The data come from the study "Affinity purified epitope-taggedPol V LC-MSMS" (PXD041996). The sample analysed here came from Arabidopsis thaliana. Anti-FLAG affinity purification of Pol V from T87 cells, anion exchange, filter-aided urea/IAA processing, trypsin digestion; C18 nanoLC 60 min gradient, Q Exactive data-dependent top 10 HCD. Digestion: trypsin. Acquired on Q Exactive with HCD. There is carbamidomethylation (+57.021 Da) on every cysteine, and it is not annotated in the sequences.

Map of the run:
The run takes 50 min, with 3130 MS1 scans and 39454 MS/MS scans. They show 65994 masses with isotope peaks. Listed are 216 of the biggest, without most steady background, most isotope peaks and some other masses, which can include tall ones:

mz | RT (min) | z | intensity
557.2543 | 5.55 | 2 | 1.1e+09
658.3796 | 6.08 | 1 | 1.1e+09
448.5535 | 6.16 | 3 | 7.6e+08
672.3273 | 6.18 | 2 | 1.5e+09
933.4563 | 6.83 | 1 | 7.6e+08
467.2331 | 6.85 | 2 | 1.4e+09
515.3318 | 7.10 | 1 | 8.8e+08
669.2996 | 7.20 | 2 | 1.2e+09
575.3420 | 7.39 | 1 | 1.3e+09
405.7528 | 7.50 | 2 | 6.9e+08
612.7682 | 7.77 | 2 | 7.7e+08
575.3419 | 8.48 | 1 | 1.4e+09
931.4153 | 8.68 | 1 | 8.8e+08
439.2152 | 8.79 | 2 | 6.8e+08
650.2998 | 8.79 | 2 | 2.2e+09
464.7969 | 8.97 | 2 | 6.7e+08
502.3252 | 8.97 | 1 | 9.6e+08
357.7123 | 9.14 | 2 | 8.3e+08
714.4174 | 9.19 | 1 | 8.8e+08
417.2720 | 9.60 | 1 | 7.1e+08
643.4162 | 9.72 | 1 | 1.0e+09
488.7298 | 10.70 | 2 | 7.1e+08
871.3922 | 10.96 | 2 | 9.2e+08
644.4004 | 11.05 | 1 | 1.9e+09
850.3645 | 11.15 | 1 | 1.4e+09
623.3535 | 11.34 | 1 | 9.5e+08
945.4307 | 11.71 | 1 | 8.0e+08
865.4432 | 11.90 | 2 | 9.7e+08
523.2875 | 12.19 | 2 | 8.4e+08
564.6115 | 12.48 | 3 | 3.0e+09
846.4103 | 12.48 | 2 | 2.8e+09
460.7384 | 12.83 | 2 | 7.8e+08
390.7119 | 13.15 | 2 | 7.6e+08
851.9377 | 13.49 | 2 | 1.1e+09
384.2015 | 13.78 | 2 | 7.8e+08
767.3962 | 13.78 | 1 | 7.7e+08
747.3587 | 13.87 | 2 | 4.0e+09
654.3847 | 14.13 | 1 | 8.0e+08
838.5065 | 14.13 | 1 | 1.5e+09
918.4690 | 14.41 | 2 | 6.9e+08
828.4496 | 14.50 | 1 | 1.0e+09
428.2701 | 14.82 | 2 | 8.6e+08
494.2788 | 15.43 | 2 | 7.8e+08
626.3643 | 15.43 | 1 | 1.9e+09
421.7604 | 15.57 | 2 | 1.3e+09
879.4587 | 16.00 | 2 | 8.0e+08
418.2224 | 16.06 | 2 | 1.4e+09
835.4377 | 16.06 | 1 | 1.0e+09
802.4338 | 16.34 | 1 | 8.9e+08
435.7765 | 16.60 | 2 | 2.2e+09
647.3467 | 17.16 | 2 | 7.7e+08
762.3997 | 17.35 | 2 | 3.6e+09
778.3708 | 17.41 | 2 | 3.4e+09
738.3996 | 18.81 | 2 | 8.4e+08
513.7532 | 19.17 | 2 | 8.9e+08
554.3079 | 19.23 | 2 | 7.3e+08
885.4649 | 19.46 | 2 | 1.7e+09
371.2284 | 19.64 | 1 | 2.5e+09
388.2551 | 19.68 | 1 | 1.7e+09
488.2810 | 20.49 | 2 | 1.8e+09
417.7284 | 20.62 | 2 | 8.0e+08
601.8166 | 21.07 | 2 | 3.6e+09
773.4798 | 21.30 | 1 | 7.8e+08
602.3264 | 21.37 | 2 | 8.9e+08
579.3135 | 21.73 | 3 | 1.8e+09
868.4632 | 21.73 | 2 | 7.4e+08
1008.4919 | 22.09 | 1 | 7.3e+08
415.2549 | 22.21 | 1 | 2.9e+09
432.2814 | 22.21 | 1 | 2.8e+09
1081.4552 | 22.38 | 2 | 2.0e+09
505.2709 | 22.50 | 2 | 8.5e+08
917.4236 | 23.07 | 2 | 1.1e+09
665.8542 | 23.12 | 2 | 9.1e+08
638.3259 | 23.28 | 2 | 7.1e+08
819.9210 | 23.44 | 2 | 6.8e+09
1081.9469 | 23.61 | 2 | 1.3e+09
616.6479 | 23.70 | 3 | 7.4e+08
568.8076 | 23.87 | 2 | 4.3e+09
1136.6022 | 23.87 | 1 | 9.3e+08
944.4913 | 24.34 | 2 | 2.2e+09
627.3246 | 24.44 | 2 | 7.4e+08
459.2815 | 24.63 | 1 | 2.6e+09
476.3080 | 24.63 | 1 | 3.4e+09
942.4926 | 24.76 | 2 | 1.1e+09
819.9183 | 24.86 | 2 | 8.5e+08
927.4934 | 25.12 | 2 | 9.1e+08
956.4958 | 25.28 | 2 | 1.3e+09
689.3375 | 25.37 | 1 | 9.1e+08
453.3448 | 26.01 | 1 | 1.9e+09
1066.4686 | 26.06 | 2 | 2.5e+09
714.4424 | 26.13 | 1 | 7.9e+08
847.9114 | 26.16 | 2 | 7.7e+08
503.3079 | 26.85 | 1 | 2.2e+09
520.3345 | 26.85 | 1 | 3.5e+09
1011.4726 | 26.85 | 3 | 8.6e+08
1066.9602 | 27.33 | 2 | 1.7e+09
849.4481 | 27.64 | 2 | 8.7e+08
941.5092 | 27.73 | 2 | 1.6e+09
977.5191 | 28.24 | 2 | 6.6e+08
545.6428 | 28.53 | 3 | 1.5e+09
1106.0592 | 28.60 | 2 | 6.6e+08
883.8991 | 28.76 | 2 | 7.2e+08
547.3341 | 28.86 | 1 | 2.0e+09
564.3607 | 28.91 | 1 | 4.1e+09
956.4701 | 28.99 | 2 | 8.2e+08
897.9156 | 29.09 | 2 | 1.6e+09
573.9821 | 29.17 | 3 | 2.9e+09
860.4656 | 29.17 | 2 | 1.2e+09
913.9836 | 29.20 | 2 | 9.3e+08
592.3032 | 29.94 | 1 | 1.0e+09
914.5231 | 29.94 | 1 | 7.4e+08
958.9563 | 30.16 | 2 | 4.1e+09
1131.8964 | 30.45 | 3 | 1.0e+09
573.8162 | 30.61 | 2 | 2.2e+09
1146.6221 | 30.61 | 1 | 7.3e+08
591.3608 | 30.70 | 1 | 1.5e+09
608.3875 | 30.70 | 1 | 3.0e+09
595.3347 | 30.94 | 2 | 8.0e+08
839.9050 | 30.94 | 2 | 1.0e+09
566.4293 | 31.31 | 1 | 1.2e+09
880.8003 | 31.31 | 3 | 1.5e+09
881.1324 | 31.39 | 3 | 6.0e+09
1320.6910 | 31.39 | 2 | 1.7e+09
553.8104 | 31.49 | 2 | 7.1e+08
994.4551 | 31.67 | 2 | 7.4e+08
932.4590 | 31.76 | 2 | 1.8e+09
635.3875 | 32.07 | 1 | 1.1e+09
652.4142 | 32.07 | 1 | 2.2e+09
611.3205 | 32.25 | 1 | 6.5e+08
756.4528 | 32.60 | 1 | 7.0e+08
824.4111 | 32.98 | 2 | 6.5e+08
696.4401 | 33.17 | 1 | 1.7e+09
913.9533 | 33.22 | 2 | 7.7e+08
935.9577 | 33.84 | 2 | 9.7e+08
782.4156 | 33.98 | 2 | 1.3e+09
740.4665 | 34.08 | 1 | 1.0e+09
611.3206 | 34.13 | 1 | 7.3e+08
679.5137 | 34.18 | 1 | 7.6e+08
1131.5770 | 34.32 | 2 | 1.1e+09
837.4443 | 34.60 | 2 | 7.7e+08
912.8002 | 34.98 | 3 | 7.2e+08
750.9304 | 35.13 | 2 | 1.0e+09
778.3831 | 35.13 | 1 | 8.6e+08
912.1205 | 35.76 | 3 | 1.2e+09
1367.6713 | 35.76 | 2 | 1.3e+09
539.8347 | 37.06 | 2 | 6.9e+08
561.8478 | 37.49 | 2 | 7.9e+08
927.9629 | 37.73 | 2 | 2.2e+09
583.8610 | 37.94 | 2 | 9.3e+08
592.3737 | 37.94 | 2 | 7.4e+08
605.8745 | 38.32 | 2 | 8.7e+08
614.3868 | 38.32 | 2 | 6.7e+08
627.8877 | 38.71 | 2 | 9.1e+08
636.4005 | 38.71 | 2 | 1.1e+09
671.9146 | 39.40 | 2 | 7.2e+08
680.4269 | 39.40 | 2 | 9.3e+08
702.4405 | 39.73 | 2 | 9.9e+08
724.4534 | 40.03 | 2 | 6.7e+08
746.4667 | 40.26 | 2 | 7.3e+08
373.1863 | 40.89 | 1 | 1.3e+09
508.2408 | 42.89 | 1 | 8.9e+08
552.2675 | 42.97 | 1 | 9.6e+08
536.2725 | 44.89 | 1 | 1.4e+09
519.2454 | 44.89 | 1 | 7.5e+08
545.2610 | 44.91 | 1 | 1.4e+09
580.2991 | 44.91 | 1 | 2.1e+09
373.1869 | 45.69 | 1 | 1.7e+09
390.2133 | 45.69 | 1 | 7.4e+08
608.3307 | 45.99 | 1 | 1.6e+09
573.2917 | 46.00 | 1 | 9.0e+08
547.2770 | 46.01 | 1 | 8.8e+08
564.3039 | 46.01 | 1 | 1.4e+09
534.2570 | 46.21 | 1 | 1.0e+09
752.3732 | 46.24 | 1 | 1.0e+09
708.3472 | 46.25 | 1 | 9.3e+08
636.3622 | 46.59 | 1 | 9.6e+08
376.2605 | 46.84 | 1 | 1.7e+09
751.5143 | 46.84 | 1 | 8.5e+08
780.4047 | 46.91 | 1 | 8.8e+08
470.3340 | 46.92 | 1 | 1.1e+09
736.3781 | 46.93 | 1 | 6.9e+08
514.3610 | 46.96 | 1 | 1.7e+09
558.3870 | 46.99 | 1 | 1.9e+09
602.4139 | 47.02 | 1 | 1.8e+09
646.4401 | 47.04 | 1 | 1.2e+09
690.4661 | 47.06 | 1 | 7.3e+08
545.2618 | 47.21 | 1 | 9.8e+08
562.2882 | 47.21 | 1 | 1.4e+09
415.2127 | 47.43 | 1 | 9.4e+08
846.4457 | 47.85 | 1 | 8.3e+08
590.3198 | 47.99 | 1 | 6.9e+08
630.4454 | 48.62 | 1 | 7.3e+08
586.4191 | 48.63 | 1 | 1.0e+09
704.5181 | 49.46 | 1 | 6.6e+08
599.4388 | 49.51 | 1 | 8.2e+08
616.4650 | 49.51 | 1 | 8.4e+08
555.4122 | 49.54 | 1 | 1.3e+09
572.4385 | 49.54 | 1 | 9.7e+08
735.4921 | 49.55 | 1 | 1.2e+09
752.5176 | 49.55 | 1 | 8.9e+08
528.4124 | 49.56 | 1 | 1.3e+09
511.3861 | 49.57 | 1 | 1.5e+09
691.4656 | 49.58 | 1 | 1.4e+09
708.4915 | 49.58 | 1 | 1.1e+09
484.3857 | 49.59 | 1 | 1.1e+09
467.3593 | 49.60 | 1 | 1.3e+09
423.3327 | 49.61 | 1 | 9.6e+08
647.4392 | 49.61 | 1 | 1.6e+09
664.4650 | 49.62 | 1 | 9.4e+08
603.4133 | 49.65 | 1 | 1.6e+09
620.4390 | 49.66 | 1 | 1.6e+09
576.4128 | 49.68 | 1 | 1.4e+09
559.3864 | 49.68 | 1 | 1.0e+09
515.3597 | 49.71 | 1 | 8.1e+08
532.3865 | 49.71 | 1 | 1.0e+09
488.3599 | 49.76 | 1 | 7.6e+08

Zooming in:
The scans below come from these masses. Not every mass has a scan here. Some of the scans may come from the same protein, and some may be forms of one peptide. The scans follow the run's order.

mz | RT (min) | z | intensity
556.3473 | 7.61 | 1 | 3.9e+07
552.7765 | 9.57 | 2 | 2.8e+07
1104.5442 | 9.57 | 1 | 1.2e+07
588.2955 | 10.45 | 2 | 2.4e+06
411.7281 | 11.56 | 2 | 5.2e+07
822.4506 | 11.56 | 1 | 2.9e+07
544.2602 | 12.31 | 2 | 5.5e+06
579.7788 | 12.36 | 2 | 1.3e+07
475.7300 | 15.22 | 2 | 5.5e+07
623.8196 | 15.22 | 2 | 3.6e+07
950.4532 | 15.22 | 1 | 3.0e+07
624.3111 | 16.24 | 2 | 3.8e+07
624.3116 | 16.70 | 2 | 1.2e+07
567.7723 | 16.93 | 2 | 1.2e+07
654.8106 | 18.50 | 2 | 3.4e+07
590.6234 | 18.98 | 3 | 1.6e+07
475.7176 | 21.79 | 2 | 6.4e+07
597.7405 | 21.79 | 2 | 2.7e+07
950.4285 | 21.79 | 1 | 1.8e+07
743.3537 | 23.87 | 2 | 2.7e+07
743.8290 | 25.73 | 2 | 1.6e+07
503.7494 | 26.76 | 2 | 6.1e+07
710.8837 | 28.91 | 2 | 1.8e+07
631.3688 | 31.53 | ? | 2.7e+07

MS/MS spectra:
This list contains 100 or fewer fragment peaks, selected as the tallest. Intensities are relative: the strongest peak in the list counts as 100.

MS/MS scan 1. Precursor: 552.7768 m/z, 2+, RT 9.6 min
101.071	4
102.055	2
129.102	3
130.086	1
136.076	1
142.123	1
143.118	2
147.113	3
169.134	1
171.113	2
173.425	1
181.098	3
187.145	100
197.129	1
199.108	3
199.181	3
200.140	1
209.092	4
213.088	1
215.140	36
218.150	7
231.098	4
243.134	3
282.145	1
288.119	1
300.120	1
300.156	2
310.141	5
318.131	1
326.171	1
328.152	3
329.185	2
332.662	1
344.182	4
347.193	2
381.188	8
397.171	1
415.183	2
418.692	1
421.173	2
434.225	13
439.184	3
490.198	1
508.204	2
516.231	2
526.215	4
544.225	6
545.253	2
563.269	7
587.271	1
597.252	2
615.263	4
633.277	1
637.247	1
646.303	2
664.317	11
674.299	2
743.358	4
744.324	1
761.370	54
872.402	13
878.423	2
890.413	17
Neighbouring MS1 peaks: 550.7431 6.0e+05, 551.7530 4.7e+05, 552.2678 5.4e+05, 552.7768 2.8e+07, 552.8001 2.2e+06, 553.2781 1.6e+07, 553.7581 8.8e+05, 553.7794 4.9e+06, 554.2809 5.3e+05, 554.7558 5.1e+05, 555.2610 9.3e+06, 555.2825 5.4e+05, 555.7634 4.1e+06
Sequence: TLEPTESEAK
Assignment confidence: 0.99
Competing matches: -
Peak labels: 147.113 = y1 | 218.150 = y2 | 347.193 = y3 | 434.225 = y4 | 563.269 = y5 | 664.317 = y6 | 332.662 = y6^2 | 761.370 = y7 | 381.188 = y7^2 | 890.413 = y8 | 215.140 = b2 | 344.182 = b3 | 129.102 = y1-18 | 130.086 = y1-17 | 200.140 = y2-18 | 329.185 = y3-18 | 545.253 = y5-18 | 646.303 = y6-18 | 743.358 = y7-18 | 872.402 = y8-18 | 197.129 = b2-18 | 326.171 = b3-18 | 187.145 = a2 | 171.113 = int. PT-28 | 181.098 = int. PT-18 | 199.108 = int. PT | 213.088 = int. TE-18 | 231.098 = int. TE | 243.134 = int. LE | 288.119 = int. SEA | 300.120 = int. TES-18 | 310.141 = int. EPT-18 | 318.131 = int. TES | 328.152 = int. EPT | 415.183 = int. PTES | 544.225 = int. PTESE | 615.263 = int. PTESEA | 102.055 = immonium E

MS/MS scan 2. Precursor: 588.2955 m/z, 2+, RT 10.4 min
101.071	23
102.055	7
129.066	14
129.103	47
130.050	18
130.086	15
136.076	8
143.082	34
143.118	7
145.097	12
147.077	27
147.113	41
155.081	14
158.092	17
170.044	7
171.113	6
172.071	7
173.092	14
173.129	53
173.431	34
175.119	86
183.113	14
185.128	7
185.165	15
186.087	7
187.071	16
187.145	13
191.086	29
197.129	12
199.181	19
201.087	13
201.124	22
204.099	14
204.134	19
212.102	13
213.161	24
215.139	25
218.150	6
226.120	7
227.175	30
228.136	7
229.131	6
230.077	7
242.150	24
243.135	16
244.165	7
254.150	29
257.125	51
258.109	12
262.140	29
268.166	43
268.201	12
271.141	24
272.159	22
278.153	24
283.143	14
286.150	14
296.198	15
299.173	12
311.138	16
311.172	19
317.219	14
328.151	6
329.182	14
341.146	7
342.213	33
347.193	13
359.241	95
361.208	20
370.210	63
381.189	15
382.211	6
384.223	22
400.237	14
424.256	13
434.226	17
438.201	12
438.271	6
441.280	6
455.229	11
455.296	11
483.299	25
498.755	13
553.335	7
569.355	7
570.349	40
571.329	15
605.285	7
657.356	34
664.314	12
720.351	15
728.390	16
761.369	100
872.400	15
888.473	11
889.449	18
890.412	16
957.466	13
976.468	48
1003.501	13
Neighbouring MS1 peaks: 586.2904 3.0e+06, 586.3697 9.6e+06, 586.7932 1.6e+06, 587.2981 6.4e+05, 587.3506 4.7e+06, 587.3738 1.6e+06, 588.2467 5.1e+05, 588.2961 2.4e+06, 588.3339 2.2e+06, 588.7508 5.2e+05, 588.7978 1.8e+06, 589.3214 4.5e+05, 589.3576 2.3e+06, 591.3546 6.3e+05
Against scan 1, the neutral mass is about 71.04 Da heavier. The peaks in common include that scan's y1, y2, y3, y4, y6, y7, y7^2 and y8.
Sequence: ATLEPTESEAK
Assignment confidence: 0.99
Competing matches: -
Peak labels: 147.113 = y1 | 218.150 = y2 | 347.193 = y3 | 434.226 = y4 | 664.314 = y6 | 761.369 = y7 | 381.189 = y7^2 | 890.412 = y8 | 1003.501 = y9 | 173.092 = b2 | 129.103 = y1-18 | 130.086 = y1-17 | 201.124 = y2-17 | 329.182 = y3-18 | 872.400 = y8-18 | 155.081 = b2-18 | 268.166 = b3-18 | 145.097 = a2 | 102.055 = immonium E

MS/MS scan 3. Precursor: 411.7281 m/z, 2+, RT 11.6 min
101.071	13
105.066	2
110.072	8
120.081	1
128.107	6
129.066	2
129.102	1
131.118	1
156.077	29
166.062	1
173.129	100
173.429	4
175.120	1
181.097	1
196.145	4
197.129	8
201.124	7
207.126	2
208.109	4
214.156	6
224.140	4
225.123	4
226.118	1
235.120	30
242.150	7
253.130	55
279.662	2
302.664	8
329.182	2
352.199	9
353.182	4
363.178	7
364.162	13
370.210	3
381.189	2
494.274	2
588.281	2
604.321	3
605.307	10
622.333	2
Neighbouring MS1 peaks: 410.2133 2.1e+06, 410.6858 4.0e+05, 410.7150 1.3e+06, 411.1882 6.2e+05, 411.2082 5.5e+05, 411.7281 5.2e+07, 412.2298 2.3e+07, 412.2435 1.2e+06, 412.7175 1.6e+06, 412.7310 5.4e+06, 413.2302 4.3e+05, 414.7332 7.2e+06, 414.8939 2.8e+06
Sequence: SIQIQPH
Assignment confidence: 0.99
Competing matches: -
Peak labels: 156.077 = y1 | 253.130 = y2 | 381.189 = y3 | 494.274 = y4 | 622.333 = y5 | 201.124 = b2 | 329.182 = b3 | 235.120 = y2-18 | 363.178 = y3-18 | 364.162 = y3-17 | 605.307 = y5-17 | 173.129 = a2 | 214.156 = int. IQ-28 | 226.118 = int. QP | 242.150 = int. IQ | 370.210 = int. QIQ | 101.071 = immonium Q | 110.072 = immonium H

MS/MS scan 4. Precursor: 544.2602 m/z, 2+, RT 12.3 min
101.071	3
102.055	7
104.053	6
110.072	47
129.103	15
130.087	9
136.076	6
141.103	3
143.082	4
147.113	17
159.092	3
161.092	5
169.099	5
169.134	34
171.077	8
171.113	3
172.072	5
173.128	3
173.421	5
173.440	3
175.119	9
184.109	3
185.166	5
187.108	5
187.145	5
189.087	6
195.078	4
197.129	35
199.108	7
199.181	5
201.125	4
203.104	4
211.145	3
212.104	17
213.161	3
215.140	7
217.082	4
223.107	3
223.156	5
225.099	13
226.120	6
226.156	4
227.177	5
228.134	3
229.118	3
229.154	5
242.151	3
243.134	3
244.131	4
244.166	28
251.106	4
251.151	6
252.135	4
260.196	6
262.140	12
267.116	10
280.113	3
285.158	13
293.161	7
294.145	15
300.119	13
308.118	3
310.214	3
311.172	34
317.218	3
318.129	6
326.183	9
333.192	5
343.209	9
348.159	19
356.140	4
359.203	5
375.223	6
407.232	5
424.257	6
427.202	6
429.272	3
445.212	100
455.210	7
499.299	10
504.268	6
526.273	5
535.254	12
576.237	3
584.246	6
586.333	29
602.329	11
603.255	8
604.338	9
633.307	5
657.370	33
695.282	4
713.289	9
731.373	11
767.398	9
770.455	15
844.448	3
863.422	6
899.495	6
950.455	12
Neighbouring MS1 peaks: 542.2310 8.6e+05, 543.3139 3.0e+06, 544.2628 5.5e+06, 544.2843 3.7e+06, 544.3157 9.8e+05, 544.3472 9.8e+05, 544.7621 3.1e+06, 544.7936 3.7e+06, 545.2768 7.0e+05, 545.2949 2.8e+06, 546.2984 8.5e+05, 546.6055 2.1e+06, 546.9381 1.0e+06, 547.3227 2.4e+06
Sequence: HSMVEELDK
Assignment confidence: 0.99
Competing matches: -
Peak labels: 147.113 = y1 | 262.140 = y2 | 375.223 = y3 | 504.268 = y4 | 633.307 = y5 | 863.422 = y7 | 950.455 = y8 | 225.099 = b2 | 356.140 = b3 | 455.210 = b4 | 584.246 = b5 | 713.289 = b6 | 129.103 = y1-18 | 130.087 = y1-17 | 244.131 = y2-18 | 695.282 = b6-18 | 535.254 = prec-18^2 | 102.055 = immonium E | 104.053 = immonium M | 110.072 = immonium H

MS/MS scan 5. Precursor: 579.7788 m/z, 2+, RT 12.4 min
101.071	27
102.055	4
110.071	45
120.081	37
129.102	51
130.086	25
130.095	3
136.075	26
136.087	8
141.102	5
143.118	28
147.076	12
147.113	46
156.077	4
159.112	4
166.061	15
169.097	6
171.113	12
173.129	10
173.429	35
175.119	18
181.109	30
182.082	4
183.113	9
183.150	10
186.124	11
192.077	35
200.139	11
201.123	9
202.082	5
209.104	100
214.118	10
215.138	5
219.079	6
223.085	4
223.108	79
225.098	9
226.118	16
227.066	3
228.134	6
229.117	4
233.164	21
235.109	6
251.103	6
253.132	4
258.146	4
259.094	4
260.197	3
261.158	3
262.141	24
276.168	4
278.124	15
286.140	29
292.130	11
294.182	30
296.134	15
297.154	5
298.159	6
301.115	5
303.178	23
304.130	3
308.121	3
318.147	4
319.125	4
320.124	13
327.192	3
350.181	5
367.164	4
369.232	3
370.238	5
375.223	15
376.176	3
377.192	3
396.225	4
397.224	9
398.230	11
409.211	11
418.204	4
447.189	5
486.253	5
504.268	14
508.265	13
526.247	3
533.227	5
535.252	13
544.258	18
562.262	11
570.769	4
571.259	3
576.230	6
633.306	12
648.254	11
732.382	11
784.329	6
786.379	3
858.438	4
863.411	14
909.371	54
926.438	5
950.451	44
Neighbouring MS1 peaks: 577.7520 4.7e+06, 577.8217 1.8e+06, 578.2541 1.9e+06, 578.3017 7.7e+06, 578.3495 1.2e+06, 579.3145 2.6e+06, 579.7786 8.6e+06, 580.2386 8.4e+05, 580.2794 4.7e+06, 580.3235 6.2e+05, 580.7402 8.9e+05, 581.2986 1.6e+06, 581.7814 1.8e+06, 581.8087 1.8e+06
Against scan 4, the neutral mass is about 71.04 Da heavier. The peaks in common include that scan's y1, y2, y3, y4, y5, y7 and y8. Moved by the same mass: that scan's b2 to 296.134 (b3 here), b4 to 526.247 (b5 here), b6 to 784.329 (b7 here).
Sequence: AHSMVEELDK
Assignment confidence: 0.99
Competing matches: -
Peak labels: 147.113 = y1 | 262.141 = y2 | 375.223 = y3 | 504.268 = y4 | 633.306 = y5 | 732.382 = y6 | 863.411 = y7 | 950.451 = y8 | 544.258 = y9^2 | 209.104 = b2 | 296.134 = b3 | 526.247 = b5 | 784.329 = b7 | 129.102 = y1-18 | 130.086 = y1-17 | 486.253 = y4-18 | 535.252 = y9-18^2 | 278.124 = b3-18 | 181.109 = a2 | 570.769 = prec-18^2 | 571.259 = prec-17^2 | 318.147 = int. SMV | 447.189 = int. SMVE | 102.055 = immonium E | 110.071 = immonium H

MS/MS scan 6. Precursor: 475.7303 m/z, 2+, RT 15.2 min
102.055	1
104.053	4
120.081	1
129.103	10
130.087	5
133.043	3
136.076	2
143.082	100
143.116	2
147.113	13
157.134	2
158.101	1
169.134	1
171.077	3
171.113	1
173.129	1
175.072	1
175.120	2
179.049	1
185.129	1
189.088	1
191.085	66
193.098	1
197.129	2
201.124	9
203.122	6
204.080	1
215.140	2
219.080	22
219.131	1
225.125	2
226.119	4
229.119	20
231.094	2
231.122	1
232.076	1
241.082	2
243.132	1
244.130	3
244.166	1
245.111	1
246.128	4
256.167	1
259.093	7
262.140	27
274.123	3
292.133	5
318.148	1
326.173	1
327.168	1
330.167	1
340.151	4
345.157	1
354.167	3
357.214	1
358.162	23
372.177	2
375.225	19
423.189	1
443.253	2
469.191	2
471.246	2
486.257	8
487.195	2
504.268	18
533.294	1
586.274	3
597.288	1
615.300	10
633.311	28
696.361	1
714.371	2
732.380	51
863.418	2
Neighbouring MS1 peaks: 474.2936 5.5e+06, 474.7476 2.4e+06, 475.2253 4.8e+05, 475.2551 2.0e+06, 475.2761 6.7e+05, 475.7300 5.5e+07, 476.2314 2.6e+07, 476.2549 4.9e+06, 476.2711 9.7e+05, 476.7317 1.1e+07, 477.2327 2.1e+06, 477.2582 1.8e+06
Compared with scan 4, this peptide measures about 137.06 Da lighter. The peaks in common include that scan's y1, y2, y3, y4, y5 and y7. Shifted by that mass: scan 4's b3 to 219.080 (b2 here), b4 to 318.148 (b3 here).
Sequence: SMVEELDK
Assignment confidence: 0.99
Competing matches: -
Peak labels: 147.113 = y1 | 262.140 = y2 | 375.225 = y3 | 504.268 = y4 | 633.311 = y5 | 732.380 = y6 | 863.418 = y7 | 219.080 = b2 | 318.148 = b3 | 129.103 = y1-18 | 130.087 = y1-17 | 244.130 = y2-18 | 245.111 = y2-17 | 357.214 = y3-18 | 486.257 = y4-18 | 615.300 = y5-18 | 714.371 = y6-18 | 191.085 = a2 | 201.124 = int. VE-28 | 229.119 = int. VE | 241.082 = int. EE-18 | 259.093 = int. EE | 340.151 = int. VEE-18 | 354.167 = int. EEL-18 | 358.162 = int. VEE | 372.177 = int. EEL | 471.246 = int. VEEL | 102.055 = immonium E | 104.053 = immonium M

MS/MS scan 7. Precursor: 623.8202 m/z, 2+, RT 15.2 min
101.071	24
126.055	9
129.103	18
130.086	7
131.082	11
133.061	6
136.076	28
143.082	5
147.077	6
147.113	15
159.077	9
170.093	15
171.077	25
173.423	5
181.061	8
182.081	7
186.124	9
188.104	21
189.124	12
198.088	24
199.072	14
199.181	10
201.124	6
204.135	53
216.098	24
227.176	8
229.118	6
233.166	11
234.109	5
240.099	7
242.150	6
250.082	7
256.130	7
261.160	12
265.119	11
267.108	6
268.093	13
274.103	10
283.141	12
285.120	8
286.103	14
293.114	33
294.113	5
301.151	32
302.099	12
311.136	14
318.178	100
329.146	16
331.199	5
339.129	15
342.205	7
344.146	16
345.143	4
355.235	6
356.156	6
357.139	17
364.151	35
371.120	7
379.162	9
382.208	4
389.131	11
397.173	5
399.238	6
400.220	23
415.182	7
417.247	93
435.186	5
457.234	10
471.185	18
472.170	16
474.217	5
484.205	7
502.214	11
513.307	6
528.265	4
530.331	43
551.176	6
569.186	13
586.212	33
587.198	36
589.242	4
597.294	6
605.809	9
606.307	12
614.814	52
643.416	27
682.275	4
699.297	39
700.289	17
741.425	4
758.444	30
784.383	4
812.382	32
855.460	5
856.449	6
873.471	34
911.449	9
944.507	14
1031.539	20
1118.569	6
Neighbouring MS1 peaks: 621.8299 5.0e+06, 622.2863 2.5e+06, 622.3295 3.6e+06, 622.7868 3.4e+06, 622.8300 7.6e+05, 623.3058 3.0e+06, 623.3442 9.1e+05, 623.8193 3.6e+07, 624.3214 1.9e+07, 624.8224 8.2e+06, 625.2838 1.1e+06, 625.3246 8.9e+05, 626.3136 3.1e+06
Sequence: QSSADDLIVNGK
Assignment confidence: 0.99
Competing matches: -
Peak labels: 147.113 = y1 | 204.135 = y2 | 318.178 = y3 | 417.247 = y4 | 530.331 = y5 | 643.416 = y6 | 758.444 = y7 | 873.471 = y8 | 944.507 = y9 | 1031.539 = y10 | 1118.569 = y11 | 216.098 = b2 | 129.103 = y1-18 | 130.086 = y1-17 | 186.124 = y2-18 | 301.151 = y3-17 | 399.238 = y4-18 | 400.220 = y4-17 | 513.307 = y5-17 | 855.460 = y8-18 | 856.449 = y8-17 | 198.088 = b2-18 | 199.072 = b2-17 | 285.120 = b3-18 | 286.103 = b3-17 | 356.156 = b4-18 | 357.139 = b4-17 | 471.185 = b5-18 | 472.170 = b5-17 | 586.212 = b6-18 | 587.198 = b6-17 | 699.297 = b7-18 | 812.382 = b8-18 | 911.449 = b9-18 | 101.071 = a1 | 188.104 = a2 | 614.814 = prec-18^2 | 131.082 = int. SA-28 | 159.077 = int. SA | 199.181 = int. LI-28 | 201.124 = int. DL-28 | 227.176 = int. LI | 229.118 = int. DL | 274.103 = int. SAD | 302.099 = int. ADD | 342.205 = int. DLI | 344.146 = int. DDL | 389.131 = int. SADD | 415.182 = int. ADDL | 457.234 = int. DDLI

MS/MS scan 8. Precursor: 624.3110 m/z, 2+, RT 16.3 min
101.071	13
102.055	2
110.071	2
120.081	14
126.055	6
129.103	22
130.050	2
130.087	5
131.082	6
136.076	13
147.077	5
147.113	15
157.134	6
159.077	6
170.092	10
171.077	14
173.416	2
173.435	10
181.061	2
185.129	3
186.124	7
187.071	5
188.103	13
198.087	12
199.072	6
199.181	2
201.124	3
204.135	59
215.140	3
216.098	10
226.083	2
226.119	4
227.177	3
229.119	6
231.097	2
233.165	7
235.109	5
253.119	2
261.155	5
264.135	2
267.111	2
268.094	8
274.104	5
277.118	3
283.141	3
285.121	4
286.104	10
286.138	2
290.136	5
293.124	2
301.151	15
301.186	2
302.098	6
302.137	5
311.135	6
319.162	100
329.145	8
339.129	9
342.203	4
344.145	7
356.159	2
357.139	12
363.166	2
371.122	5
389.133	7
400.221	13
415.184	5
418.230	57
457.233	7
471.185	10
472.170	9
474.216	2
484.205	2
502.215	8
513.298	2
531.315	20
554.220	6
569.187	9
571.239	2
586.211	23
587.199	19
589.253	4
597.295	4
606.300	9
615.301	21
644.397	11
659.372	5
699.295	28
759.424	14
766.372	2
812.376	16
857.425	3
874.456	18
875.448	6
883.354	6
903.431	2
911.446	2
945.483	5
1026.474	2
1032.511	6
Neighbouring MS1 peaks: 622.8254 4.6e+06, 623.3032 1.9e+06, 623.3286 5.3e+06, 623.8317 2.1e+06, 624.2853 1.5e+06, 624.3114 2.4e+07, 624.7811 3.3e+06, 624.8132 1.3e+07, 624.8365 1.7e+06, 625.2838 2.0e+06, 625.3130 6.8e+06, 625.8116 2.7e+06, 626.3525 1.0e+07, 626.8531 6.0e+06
Relative to scan 7, the neutral mass is about 0.98 Da heavier. The peaks in common include that scan's b2, y1 and y2. Shifted by that mass: that scan's y3 to 319.162, y4 to 418.230, y5 to 531.315, y6 to 644.397, y7 to 759.424.
Sequence: QSSADDLIVN(+0.98)GK
Assignment confidence: 0.99
Competing matches: -
Peak labels: 147.113 = y1 | 204.135 = y2 | 319.162 = y3 | 418.230 = y4 | 531.315 = y5 | 644.397 = y6 | 759.424 = y7 | 874.456 = y8 | 945.483 = y9 | 1032.511 = y10 | 216.098 = b2 | 129.103 = y1-18 | 130.087 = y1-17 | 186.124 = y2-18 | 301.151 = y3-18 | 302.137 = y3-17 | 400.221 = y4-18 | 857.425 = y8-17 | 198.087 = b2-18 | 199.072 = b2-17 | 285.121 = b3-18 | 286.104 = b3-17 | 356.159 = b4-18 | 357.139 = b4-17 | 471.185 = b5-18 | 472.170 = b5-17 | 586.211 = b6-18 | 587.199 = b6-17 | 699.295 = b7-18 | 812.376 = b8-18 | 911.446 = b9-18 | 1026.474 = b10-18 | 101.071 = a1 | 188.103 = a2 | 615.301 = prec-18^2 | 131.082 = int. SA-28 | 159.077 = int. SA | 187.071 = int. AD | 199.181 = int. LI-28 | 201.124 = int. DL-28 | 227.177 = int. LI | 229.119 = int. DL | 274.104 = int. SAD | 302.098 = int. ADD | 342.203 = int. DLI | 344.145 = int. DDL | 389.133 = int. SADD | 415.184 = int. ADDL | 457.233 = int. DDLI

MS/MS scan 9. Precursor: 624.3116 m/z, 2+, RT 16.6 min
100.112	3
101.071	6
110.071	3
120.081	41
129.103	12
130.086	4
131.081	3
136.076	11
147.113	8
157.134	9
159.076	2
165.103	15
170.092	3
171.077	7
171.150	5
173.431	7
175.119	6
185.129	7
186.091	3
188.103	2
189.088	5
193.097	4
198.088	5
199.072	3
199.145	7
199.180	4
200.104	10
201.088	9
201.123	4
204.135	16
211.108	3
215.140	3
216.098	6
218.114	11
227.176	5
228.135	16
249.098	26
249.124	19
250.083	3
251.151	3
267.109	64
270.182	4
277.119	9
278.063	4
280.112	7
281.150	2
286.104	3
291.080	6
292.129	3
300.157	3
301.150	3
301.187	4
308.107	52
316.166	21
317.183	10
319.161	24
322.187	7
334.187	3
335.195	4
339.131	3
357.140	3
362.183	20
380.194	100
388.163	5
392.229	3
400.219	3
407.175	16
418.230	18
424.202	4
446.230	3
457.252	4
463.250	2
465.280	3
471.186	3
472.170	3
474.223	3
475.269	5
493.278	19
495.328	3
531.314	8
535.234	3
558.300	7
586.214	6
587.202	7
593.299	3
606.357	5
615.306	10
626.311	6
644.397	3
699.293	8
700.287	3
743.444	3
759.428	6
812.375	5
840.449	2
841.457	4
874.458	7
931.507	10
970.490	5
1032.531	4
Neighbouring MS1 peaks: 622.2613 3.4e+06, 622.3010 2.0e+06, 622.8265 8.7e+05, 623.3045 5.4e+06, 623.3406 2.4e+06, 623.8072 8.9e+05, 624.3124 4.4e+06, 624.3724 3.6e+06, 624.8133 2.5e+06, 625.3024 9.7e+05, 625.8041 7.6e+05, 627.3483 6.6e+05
The same precursor as scan 8 and at about the same time. Recurring here: that scan's y2, y3, y4, y5, y6, y7, y8 and y10.
Sequence: QSSADDLIVN(+0.98)GK
Assignment confidence: 0.99
Competing matches: -
Peak labels: 147.113 = y1 | 204.135 = y2 | 319.161 = y3 | 418.230 = y4 | 531.314 = y5 | 644.397 = y6 | 759.428 = y7 | 874.458 = y8 | 1032.531 = y10 | 216.098 = b2 | 129.103 = y1-18 | 130.086 = y1-17 | 301.150 = y3-18 | 400.219 = y4-18 | 198.088 = b2-18 | 199.072 = b2-17 | 286.104 = b3-17 | 357.140 = b4-17 | 471.186 = b5-18 | 472.170 = b5-17 | 586.214 = b6-18 | 587.202 = b6-17 | 699.293 = b7-18 | 700.287 = b7-17 | 812.375 = b8-18 | 101.071 = a1 | 188.103 = a2 | 615.306 = prec-18^2

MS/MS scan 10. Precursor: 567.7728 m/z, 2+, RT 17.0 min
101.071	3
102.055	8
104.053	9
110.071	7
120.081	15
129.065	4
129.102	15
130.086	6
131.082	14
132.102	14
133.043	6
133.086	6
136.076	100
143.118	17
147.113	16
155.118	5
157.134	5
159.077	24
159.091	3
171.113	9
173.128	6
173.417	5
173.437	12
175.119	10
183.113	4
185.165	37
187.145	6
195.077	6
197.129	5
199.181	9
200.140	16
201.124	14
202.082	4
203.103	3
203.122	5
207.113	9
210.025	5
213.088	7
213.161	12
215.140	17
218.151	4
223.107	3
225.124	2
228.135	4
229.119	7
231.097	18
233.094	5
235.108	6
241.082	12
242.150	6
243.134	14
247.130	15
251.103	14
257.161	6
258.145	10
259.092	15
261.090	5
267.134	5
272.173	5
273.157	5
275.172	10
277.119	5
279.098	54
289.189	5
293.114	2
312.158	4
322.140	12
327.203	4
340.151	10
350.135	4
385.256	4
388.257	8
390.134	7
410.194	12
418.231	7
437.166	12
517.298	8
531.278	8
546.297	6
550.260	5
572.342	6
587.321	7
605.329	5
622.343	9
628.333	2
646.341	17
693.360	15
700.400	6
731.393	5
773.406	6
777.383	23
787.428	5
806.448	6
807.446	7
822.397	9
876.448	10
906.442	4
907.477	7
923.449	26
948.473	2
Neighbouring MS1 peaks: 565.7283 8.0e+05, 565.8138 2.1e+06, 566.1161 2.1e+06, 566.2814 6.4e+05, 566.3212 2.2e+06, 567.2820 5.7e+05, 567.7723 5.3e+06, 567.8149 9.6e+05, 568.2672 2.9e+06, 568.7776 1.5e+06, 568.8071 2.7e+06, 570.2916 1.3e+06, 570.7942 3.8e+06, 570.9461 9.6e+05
Sequence: EEVMEELQK
Assignment confidence: 0.99
Competing matches: -
Peak labels: 147.113 = y1 | 275.172 = y2 | 388.257 = y3 | 517.298 = y4 | 646.341 = y5 | 777.383 = y6 | 876.448 = y7 | 259.092 = b2 | 129.102 = y1-18 | 130.086 = y1-17 | 257.161 = y2-18 | 258.145 = y2-17 | 628.333 = y5-18 | 241.082 = b2-18 | 340.151 = b3-18 | 102.055 = a1 | 231.097 = a2 | 101.071 = immonium Q | 104.053 = immonium M

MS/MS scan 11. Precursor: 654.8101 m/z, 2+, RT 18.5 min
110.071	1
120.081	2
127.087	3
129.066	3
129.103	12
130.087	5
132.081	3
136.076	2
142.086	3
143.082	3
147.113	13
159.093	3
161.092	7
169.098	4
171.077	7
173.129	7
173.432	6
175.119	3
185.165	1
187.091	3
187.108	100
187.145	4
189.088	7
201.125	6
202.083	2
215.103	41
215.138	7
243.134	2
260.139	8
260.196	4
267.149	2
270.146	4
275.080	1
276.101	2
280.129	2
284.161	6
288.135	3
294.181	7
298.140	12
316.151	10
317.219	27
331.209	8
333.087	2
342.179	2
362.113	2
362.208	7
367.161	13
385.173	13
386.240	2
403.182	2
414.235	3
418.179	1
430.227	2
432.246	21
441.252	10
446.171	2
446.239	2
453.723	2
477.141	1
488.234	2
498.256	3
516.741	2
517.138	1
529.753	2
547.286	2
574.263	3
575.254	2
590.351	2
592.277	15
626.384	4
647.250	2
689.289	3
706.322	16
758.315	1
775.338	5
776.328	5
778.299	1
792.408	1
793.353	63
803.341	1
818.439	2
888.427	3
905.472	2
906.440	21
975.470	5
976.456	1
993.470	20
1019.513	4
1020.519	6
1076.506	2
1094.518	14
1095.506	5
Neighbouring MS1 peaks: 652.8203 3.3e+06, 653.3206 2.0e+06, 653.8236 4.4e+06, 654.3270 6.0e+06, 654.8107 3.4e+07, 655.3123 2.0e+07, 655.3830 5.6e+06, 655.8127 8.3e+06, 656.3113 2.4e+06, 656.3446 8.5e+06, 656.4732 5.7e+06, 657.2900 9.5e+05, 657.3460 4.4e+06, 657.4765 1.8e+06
Sequence: DVTSLSNCN(+0.98)GLK
Assignment confidence: 0.99
Competing matches: -
Peak labels: 147.113 = y1 | 260.196 = y2 | 317.219 = y3 | 432.246 = y4 | 592.277 = y5 | 706.322 = y6 | 793.353 = y7 | 906.440 = y8 | 453.723 = y8^2 | 993.470 = y9 | 1094.518 = y10 | 215.103 = b2 | 316.151 = b3 | 403.182 = b4 | 129.103 = y1-18 | 130.087 = y1-17 | 414.235 = y4-18 | 575.254 = y5-17 | 689.289 = y6-17 | 775.338 = y7-18 | 776.328 = y7-17 | 888.427 = y8-18 | 488.234 = y9-18^2 | 1076.506 = y10-18 | 298.140 = b3-18 | 385.173 = b4-18 | 498.256 = b5-18 | 187.108 = a2 | 161.092 = int. TS-28 | 171.077 = int. TS-18 | 173.129 = int. VT-28 | 189.088 = int. TS | 201.125 = int. VT | 202.083 = int. SN | 275.080 = int. NC | 333.087 = int. CN(+0.98)G | 362.113 = int. SNC | 446.171 = int. CN(+0.98)GL | 477.141 = int. SNCN(+0.98)

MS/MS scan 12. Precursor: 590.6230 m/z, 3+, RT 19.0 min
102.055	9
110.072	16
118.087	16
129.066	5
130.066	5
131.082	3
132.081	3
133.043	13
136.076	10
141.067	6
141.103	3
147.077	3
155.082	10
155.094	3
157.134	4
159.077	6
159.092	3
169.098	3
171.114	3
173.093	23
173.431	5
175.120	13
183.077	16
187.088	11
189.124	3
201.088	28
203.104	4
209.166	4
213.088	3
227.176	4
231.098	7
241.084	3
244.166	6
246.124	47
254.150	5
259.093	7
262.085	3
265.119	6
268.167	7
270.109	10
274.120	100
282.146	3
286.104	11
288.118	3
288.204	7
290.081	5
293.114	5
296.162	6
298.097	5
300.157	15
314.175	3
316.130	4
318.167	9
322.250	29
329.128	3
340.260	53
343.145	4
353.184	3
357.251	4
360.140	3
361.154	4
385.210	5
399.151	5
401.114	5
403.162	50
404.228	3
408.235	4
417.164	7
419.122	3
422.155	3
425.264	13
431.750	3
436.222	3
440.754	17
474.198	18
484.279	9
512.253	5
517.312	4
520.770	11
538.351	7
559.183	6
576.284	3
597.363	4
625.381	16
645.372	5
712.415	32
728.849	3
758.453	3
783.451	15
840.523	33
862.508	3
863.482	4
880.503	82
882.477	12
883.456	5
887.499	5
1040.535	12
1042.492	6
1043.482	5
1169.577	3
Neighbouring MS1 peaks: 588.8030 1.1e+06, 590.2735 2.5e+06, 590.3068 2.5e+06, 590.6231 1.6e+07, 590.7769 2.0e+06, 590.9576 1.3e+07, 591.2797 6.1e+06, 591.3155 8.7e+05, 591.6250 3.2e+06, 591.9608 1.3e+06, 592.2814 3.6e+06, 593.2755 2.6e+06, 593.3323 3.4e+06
Sequence: EAIGTEECPASSIHLR
Assignment confidence: 0.99
Competing matches: -
Peak labels: 175.120 = y1 | 288.204 = y2 | 425.264 = y3 | 538.351 = y4 | 625.381 = y5 | 712.415 = y6 | 783.451 = y7 | 880.503 = y8 | 440.754 = y8^2 | 1040.535 = y9 | 520.770 = y9^2 | 1169.577 = y10 | 728.849 = y13^2 | 201.088 = b2 | 314.175 = b3 | 408.235 = y3-17 | 863.482 = y8-17 | 431.750 = y8-18^2 | 512.253 = y9-17^2 | 576.284 = y10-18^2 | 183.077 = b2-18 | 296.162 = b3-18 | 353.184 = b4-18 | 102.055 = a1 | 173.093 = a2 | 270.109 = int. GTE-18 | 288.118 = int. GTE | 329.128 = int. CPA | 360.140 = int. TEE | 401.114 = int. EEC-18 | 417.164 = int. GTEE | 419.122 = int. EEC | 110.072 = immonium H | 133.043 = immonium C(cam)
Likely interfering peptide: YEELQITAGR (2+), giving 293.114 = b2 | 404.228 = y4 | 422.155 = b3 | 517.312 = y5 | 645.372 = y6 | 758.453 = y7 | 887.499 = y8

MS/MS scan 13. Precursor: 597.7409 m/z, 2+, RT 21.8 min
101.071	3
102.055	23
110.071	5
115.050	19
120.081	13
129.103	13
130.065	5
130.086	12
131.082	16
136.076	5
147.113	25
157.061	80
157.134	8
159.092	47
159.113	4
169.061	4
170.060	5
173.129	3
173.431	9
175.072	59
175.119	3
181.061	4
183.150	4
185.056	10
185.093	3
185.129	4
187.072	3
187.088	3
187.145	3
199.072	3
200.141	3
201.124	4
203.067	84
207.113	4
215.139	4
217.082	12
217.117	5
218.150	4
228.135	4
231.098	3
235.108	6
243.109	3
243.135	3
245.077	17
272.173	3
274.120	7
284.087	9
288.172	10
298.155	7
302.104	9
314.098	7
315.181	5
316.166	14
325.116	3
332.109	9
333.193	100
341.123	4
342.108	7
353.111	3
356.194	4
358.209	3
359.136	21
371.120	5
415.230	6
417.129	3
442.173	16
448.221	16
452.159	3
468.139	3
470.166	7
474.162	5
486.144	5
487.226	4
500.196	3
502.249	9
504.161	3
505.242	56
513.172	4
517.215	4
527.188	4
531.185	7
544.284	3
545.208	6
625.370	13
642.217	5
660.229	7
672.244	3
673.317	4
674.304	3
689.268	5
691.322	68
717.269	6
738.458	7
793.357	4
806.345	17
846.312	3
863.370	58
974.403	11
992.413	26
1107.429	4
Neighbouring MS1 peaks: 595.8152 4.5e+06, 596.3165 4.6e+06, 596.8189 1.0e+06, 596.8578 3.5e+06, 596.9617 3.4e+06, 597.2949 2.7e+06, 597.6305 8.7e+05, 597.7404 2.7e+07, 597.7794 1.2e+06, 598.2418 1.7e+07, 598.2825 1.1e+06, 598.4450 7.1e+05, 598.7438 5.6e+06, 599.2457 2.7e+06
Sequence: SDEGDWGDWK
Assignment confidence: 0.99
Competing matches: -
Peak labels: 147.113 = y1 | 333.193 = y2 | 448.221 = y3 | 505.242 = y4 | 691.322 = y5 | 806.345 = y6 | 863.370 = y7 | 992.413 = y8 | 203.067 = b2 | 332.109 = b3 | 504.161 = b5 | 129.103 = y1-18 | 130.086 = y1-17 | 315.181 = y2-18 | 316.166 = y2-17 | 487.226 = y4-18 | 673.317 = y5-18 | 974.403 = y8-18 | 185.056 = b2-18 | 314.098 = b3-18 | 371.120 = b4-18 | 486.144 = b5-18 | 175.072 = a2 | 169.061 = int. EG-18 | 187.072 = int. EG | 217.082 = int. DE-28 | 245.077 = int. DE | 359.136 = int. GDW | 417.129 = int. DEGD | 474.162 = int. DWGD | 102.055 = immonium E | 159.092 = immonium W

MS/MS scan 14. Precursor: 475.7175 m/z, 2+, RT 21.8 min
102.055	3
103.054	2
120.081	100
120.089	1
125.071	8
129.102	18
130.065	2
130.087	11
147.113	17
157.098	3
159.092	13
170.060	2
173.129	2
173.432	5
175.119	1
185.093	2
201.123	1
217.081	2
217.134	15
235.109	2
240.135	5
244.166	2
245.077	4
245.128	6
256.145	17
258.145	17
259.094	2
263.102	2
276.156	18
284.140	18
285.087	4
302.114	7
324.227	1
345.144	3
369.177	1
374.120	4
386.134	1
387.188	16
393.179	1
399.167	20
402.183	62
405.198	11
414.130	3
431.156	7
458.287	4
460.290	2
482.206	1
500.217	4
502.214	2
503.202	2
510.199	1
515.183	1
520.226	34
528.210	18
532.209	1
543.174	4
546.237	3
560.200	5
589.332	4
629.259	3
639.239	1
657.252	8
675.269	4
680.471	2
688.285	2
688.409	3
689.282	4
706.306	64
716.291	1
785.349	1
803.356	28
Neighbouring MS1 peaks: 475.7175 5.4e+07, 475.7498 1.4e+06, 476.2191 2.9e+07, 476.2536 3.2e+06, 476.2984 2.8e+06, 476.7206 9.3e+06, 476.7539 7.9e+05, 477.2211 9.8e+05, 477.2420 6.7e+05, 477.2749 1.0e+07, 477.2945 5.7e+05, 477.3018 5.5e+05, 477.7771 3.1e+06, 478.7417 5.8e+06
Sequence: FPWDEEK
Assignment confidence: 0.99
Competing matches: -
Peak labels: 147.113 = y1 | 276.156 = y2 | 405.198 = y3 | 520.226 = y4 | 706.306 = y5 | 803.356 = y6 | 402.183 = y6^2 | 245.128 = b2 | 546.237 = b4 | 129.102 = y1-18 | 130.087 = y1-17 | 258.145 = y2-18 | 387.188 = y3-18 | 502.214 = y4-18 | 503.202 = y4-17 | 689.282 = y5-17 | 345.144 = y5-17^2 | 785.349 = y6-18 | 393.179 = y6-18^2 | 217.134 = a2 | 217.081 = int. DE-28 | 245.077 = int. DE | 256.145 = int. PW-28 | 259.094 = int. EE | 284.140 = int. PW | 302.114 = int. WD | 374.120 = int. DEE | 399.167 = int. PWD | 431.156 = int. WDE | 528.210 = int. PWDE | 560.200 = int. WDEE | 657.252 = int. PWDEE | 102.055 = immonium E | 120.081 = immonium F | 159.092 = immonium W

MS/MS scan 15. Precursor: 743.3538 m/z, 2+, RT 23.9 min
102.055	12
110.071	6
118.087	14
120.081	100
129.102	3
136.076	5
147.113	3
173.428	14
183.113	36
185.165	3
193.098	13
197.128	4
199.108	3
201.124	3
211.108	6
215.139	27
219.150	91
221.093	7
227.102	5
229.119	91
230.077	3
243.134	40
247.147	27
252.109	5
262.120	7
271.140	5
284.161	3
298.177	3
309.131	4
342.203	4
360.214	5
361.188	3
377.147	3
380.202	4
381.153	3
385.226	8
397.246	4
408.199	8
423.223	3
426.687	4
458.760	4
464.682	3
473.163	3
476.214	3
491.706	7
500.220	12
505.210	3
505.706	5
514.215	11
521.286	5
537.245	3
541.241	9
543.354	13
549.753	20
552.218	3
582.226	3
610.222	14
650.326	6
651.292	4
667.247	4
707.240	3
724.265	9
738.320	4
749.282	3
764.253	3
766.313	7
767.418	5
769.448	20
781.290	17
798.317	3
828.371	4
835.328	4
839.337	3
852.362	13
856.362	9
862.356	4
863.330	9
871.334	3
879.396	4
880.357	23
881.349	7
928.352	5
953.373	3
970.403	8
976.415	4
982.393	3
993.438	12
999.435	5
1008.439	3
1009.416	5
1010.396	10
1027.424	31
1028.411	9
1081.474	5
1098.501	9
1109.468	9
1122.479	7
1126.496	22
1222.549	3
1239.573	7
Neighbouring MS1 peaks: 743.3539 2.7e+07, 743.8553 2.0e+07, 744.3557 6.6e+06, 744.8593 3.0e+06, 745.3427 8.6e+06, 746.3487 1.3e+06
Sequence: VFNDNEHNGVLEV
Assignment confidence: 0.99
Competing matches: -
Peak labels: 118.087 = y1 | 360.214 = y3 | 247.147 = b2 | 361.188 = b3 | 476.214 = b4 | 856.362 = b7 | 970.403 = b8 | 1027.424 = b9 | 514.215 = b9^2 | 1126.496 = b10 | 1239.573 = b11 | 229.119 = y2-18 | 342.203 = y3-18 | 839.337 = b7-17 | 953.373 = b8-17 | 1009.416 = b9-18 | 1010.396 = b9-17 | 505.210 = b9-18^2 | 505.706 = b9-17^2 | 1109.468 = b10-17 | 1222.549 = b11-17 | 219.150 = a2 | 828.371 = a7 | 999.435 = a9 | 1098.501 = a10 | 215.139 = int. LE-28 | 230.077 = int. ND | 243.134 = int. LE | 252.109 = int. HN | 262.120 = int. FN | 271.140 = int. NGV | 309.131 = int. HNG | 377.147 = int. FND | 381.153 = int. NEH | 408.199 = int. HNGV | 473.163 = int. NDNE | 102.055 = immonium E | 110.071 = immonium H | 120.081 = immonium F

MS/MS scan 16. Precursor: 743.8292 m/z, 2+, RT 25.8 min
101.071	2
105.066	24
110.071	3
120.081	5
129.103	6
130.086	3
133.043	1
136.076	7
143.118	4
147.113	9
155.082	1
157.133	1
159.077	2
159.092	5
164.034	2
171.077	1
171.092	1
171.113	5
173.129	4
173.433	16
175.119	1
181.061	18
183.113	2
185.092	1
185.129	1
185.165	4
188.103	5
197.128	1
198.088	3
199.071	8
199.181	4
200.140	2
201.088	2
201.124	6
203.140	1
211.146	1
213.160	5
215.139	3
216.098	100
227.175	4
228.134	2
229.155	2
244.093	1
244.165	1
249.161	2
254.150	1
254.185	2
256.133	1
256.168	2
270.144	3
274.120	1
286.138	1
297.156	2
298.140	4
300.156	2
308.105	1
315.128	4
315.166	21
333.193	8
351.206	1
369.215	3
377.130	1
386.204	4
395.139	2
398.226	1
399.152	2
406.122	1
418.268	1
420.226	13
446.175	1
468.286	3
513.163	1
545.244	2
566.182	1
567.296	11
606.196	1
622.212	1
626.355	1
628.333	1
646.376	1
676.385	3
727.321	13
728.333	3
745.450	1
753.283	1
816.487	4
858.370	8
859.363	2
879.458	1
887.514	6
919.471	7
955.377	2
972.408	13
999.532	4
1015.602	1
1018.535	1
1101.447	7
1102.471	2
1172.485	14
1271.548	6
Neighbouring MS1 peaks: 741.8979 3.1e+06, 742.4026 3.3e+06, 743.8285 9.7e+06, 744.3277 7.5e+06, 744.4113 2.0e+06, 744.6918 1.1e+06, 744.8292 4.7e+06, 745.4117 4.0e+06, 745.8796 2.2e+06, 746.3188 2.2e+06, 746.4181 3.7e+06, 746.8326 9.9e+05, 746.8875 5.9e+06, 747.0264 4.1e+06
Sequence: SQVAENMCFSWK
Assignment confidence: 0.99
Competing matches: -
Peak labels: 147.113 = y1 | 333.193 = y2 | 420.226 = y3 | 567.296 = y4 | 727.321 = y5 | 858.370 = y6 | 972.408 = y7 | 1101.447 = y8 | 1172.485 = y9 | 1271.548 = y10 | 216.098 = b2 | 315.166 = b3 | 386.204 = b4 | 129.103 = y1-18 | 130.086 = y1-17 | 955.377 = y7-17 | 198.088 = b2-18 | 199.071 = b2-17 | 297.156 = b3-18 | 298.140 = b3-17 | 188.103 = a2 | 143.118 = int. VA-28 | 171.113 = int. VA | 200.140 = int. QV-28 | 201.088 = int. AE | 228.134 = int. QV | 274.120 = int. SW | 300.156 = int. VAE | 308.105 = int. CF | 377.130 = int. CFS-18 | 395.139 = int. CFS | 406.122 = int. NMC | 101.071 = immonium Q | 120.081 = immonium F | 133.043 = immonium C(cam) | 159.092 = immonium W
Likely interfering peptide: AGDNDGAAAVLDSAIK (2+), giving 244.093 = b3 | 418.268 = y4 | 646.376 = y6 | 745.450 = y7 | 816.487 = y8

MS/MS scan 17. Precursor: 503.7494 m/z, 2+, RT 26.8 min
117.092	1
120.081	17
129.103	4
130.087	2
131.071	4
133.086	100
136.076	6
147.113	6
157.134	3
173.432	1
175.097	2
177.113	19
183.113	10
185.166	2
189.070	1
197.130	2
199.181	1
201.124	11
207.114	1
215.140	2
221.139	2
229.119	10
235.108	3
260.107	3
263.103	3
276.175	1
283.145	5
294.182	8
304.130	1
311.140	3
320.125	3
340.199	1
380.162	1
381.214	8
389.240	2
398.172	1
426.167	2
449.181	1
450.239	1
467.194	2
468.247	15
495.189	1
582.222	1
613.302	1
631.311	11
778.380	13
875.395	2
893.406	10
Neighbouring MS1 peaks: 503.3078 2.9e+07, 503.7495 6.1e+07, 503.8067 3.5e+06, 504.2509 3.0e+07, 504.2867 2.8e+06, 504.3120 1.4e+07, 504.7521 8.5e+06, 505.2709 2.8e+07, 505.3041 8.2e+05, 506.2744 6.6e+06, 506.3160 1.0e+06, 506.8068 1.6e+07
Sequence: LDFYSSFK
Assignment confidence: 0.99
Competing matches: -
Peak labels: 147.113 = y1 | 294.182 = y2 | 381.214 = y3 | 468.247 = y4 | 631.311 = y5 | 778.380 = y6 | 893.406 = y7 | 229.119 = b2 | 129.103 = y1-18 | 130.087 = y1-17 | 450.239 = y4-18 | 613.302 = y5-18 | 875.395 = y7-18 | 201.124 = a2 | 380.162 = int. FYS-18 | 398.172 = int. FYS | 426.167 = int. DFY | 120.081 = immonium F | 136.076 = immonium Y

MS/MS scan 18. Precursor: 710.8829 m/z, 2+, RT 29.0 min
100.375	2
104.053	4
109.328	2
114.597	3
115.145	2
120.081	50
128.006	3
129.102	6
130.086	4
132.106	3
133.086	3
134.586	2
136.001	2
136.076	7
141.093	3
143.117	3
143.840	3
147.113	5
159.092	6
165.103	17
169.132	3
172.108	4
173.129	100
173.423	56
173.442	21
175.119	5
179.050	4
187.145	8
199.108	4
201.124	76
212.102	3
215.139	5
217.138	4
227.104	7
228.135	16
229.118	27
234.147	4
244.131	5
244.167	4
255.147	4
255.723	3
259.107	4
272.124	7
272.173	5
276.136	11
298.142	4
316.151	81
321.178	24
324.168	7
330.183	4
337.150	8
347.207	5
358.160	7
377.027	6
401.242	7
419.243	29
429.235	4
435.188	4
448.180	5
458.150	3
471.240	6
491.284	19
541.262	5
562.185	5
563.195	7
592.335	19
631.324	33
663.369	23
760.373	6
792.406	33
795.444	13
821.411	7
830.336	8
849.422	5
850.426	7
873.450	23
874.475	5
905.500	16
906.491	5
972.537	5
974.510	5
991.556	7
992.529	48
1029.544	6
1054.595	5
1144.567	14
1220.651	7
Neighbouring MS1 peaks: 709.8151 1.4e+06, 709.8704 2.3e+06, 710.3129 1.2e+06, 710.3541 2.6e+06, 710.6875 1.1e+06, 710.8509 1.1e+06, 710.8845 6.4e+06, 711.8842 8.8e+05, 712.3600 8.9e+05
Sequence: SIDISLEATGLSSK
Assignment confidence: 0.99
Competing matches: -
Peak labels: 147.113 = y1 | 234.147 = y2 | 321.178 = y3 | 491.284 = y5 | 592.335 = y6 | 663.369 = y7 | 792.406 = y8 | 905.500 = y9 | 992.529 = y10 | 1220.651 = y12 | 201.124 = b2 | 316.151 = b3 | 429.235 = b4 | 129.102 = y1-18 | 130.086 = y1-17 | 974.510 = y10-18 | 298.142 = b3-18 | 173.129 = a2 | 401.242 = a4 | 229.118 = int. ID

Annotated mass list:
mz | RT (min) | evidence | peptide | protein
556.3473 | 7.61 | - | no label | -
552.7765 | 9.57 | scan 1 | TLEPTESEAK | PRMT3
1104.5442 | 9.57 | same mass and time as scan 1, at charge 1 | TLEPTESEAK | PRMT3
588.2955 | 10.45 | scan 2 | ATLEPTESEAK | PRMT3
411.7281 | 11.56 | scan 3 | SIQIQPH | PRMT3
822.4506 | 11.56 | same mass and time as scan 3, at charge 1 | SIQIQPH | PRMT3
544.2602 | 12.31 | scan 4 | HSMVEELDK | PRMT3
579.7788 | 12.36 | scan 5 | AHSMVEELDK | PRMT3
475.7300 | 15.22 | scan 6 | SMVEELDK | PRMT3
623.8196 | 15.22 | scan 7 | QSSADDLIVNGK | PRMT3
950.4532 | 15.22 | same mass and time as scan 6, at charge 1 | SMVEELDK | PRMT3
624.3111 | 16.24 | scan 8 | QSSADDLIVN(+0.98)GK | PRMT3
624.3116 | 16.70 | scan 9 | QSSADDLIVN(+0.98)GK | PRMT3
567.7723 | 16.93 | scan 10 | EEVMEELQK | PRMT3
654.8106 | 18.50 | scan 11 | DVTSLSNCN(+0.98)GLK | PRMT3
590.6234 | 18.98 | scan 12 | EAIGTEECPASSIHLR | PRMT3
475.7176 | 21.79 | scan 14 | FPWDEEK | PRMT3
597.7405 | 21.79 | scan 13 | SDEGDWGDWK | PRMT3
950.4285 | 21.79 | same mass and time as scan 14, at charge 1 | FPWDEEK | PRMT3
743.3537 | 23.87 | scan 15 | VFNDNEHNGVLEV | PRMT3
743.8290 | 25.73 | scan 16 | SQVAENMCFSWK | PRMT3
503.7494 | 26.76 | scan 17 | LDFYSSFK | PRMT3
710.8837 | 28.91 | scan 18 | SIDISLEATGLSSK | PRMT3
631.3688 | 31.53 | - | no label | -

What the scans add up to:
- Scans 1, 2, 3, 4, 5, 6, 7, 8, 9, 10, 11, 12, 13, 14, 15, 16, 17 and 18: 16 peptides of Probable protein arginine N-methyltransferase 3 (PRMT3, Q0WVD6). These scans cover residues 22-31, 91-98, 105-116, 127-133, 162-170, 199-222, 328-357, 475-485, 549-564 and 575-588 of its 601 residues.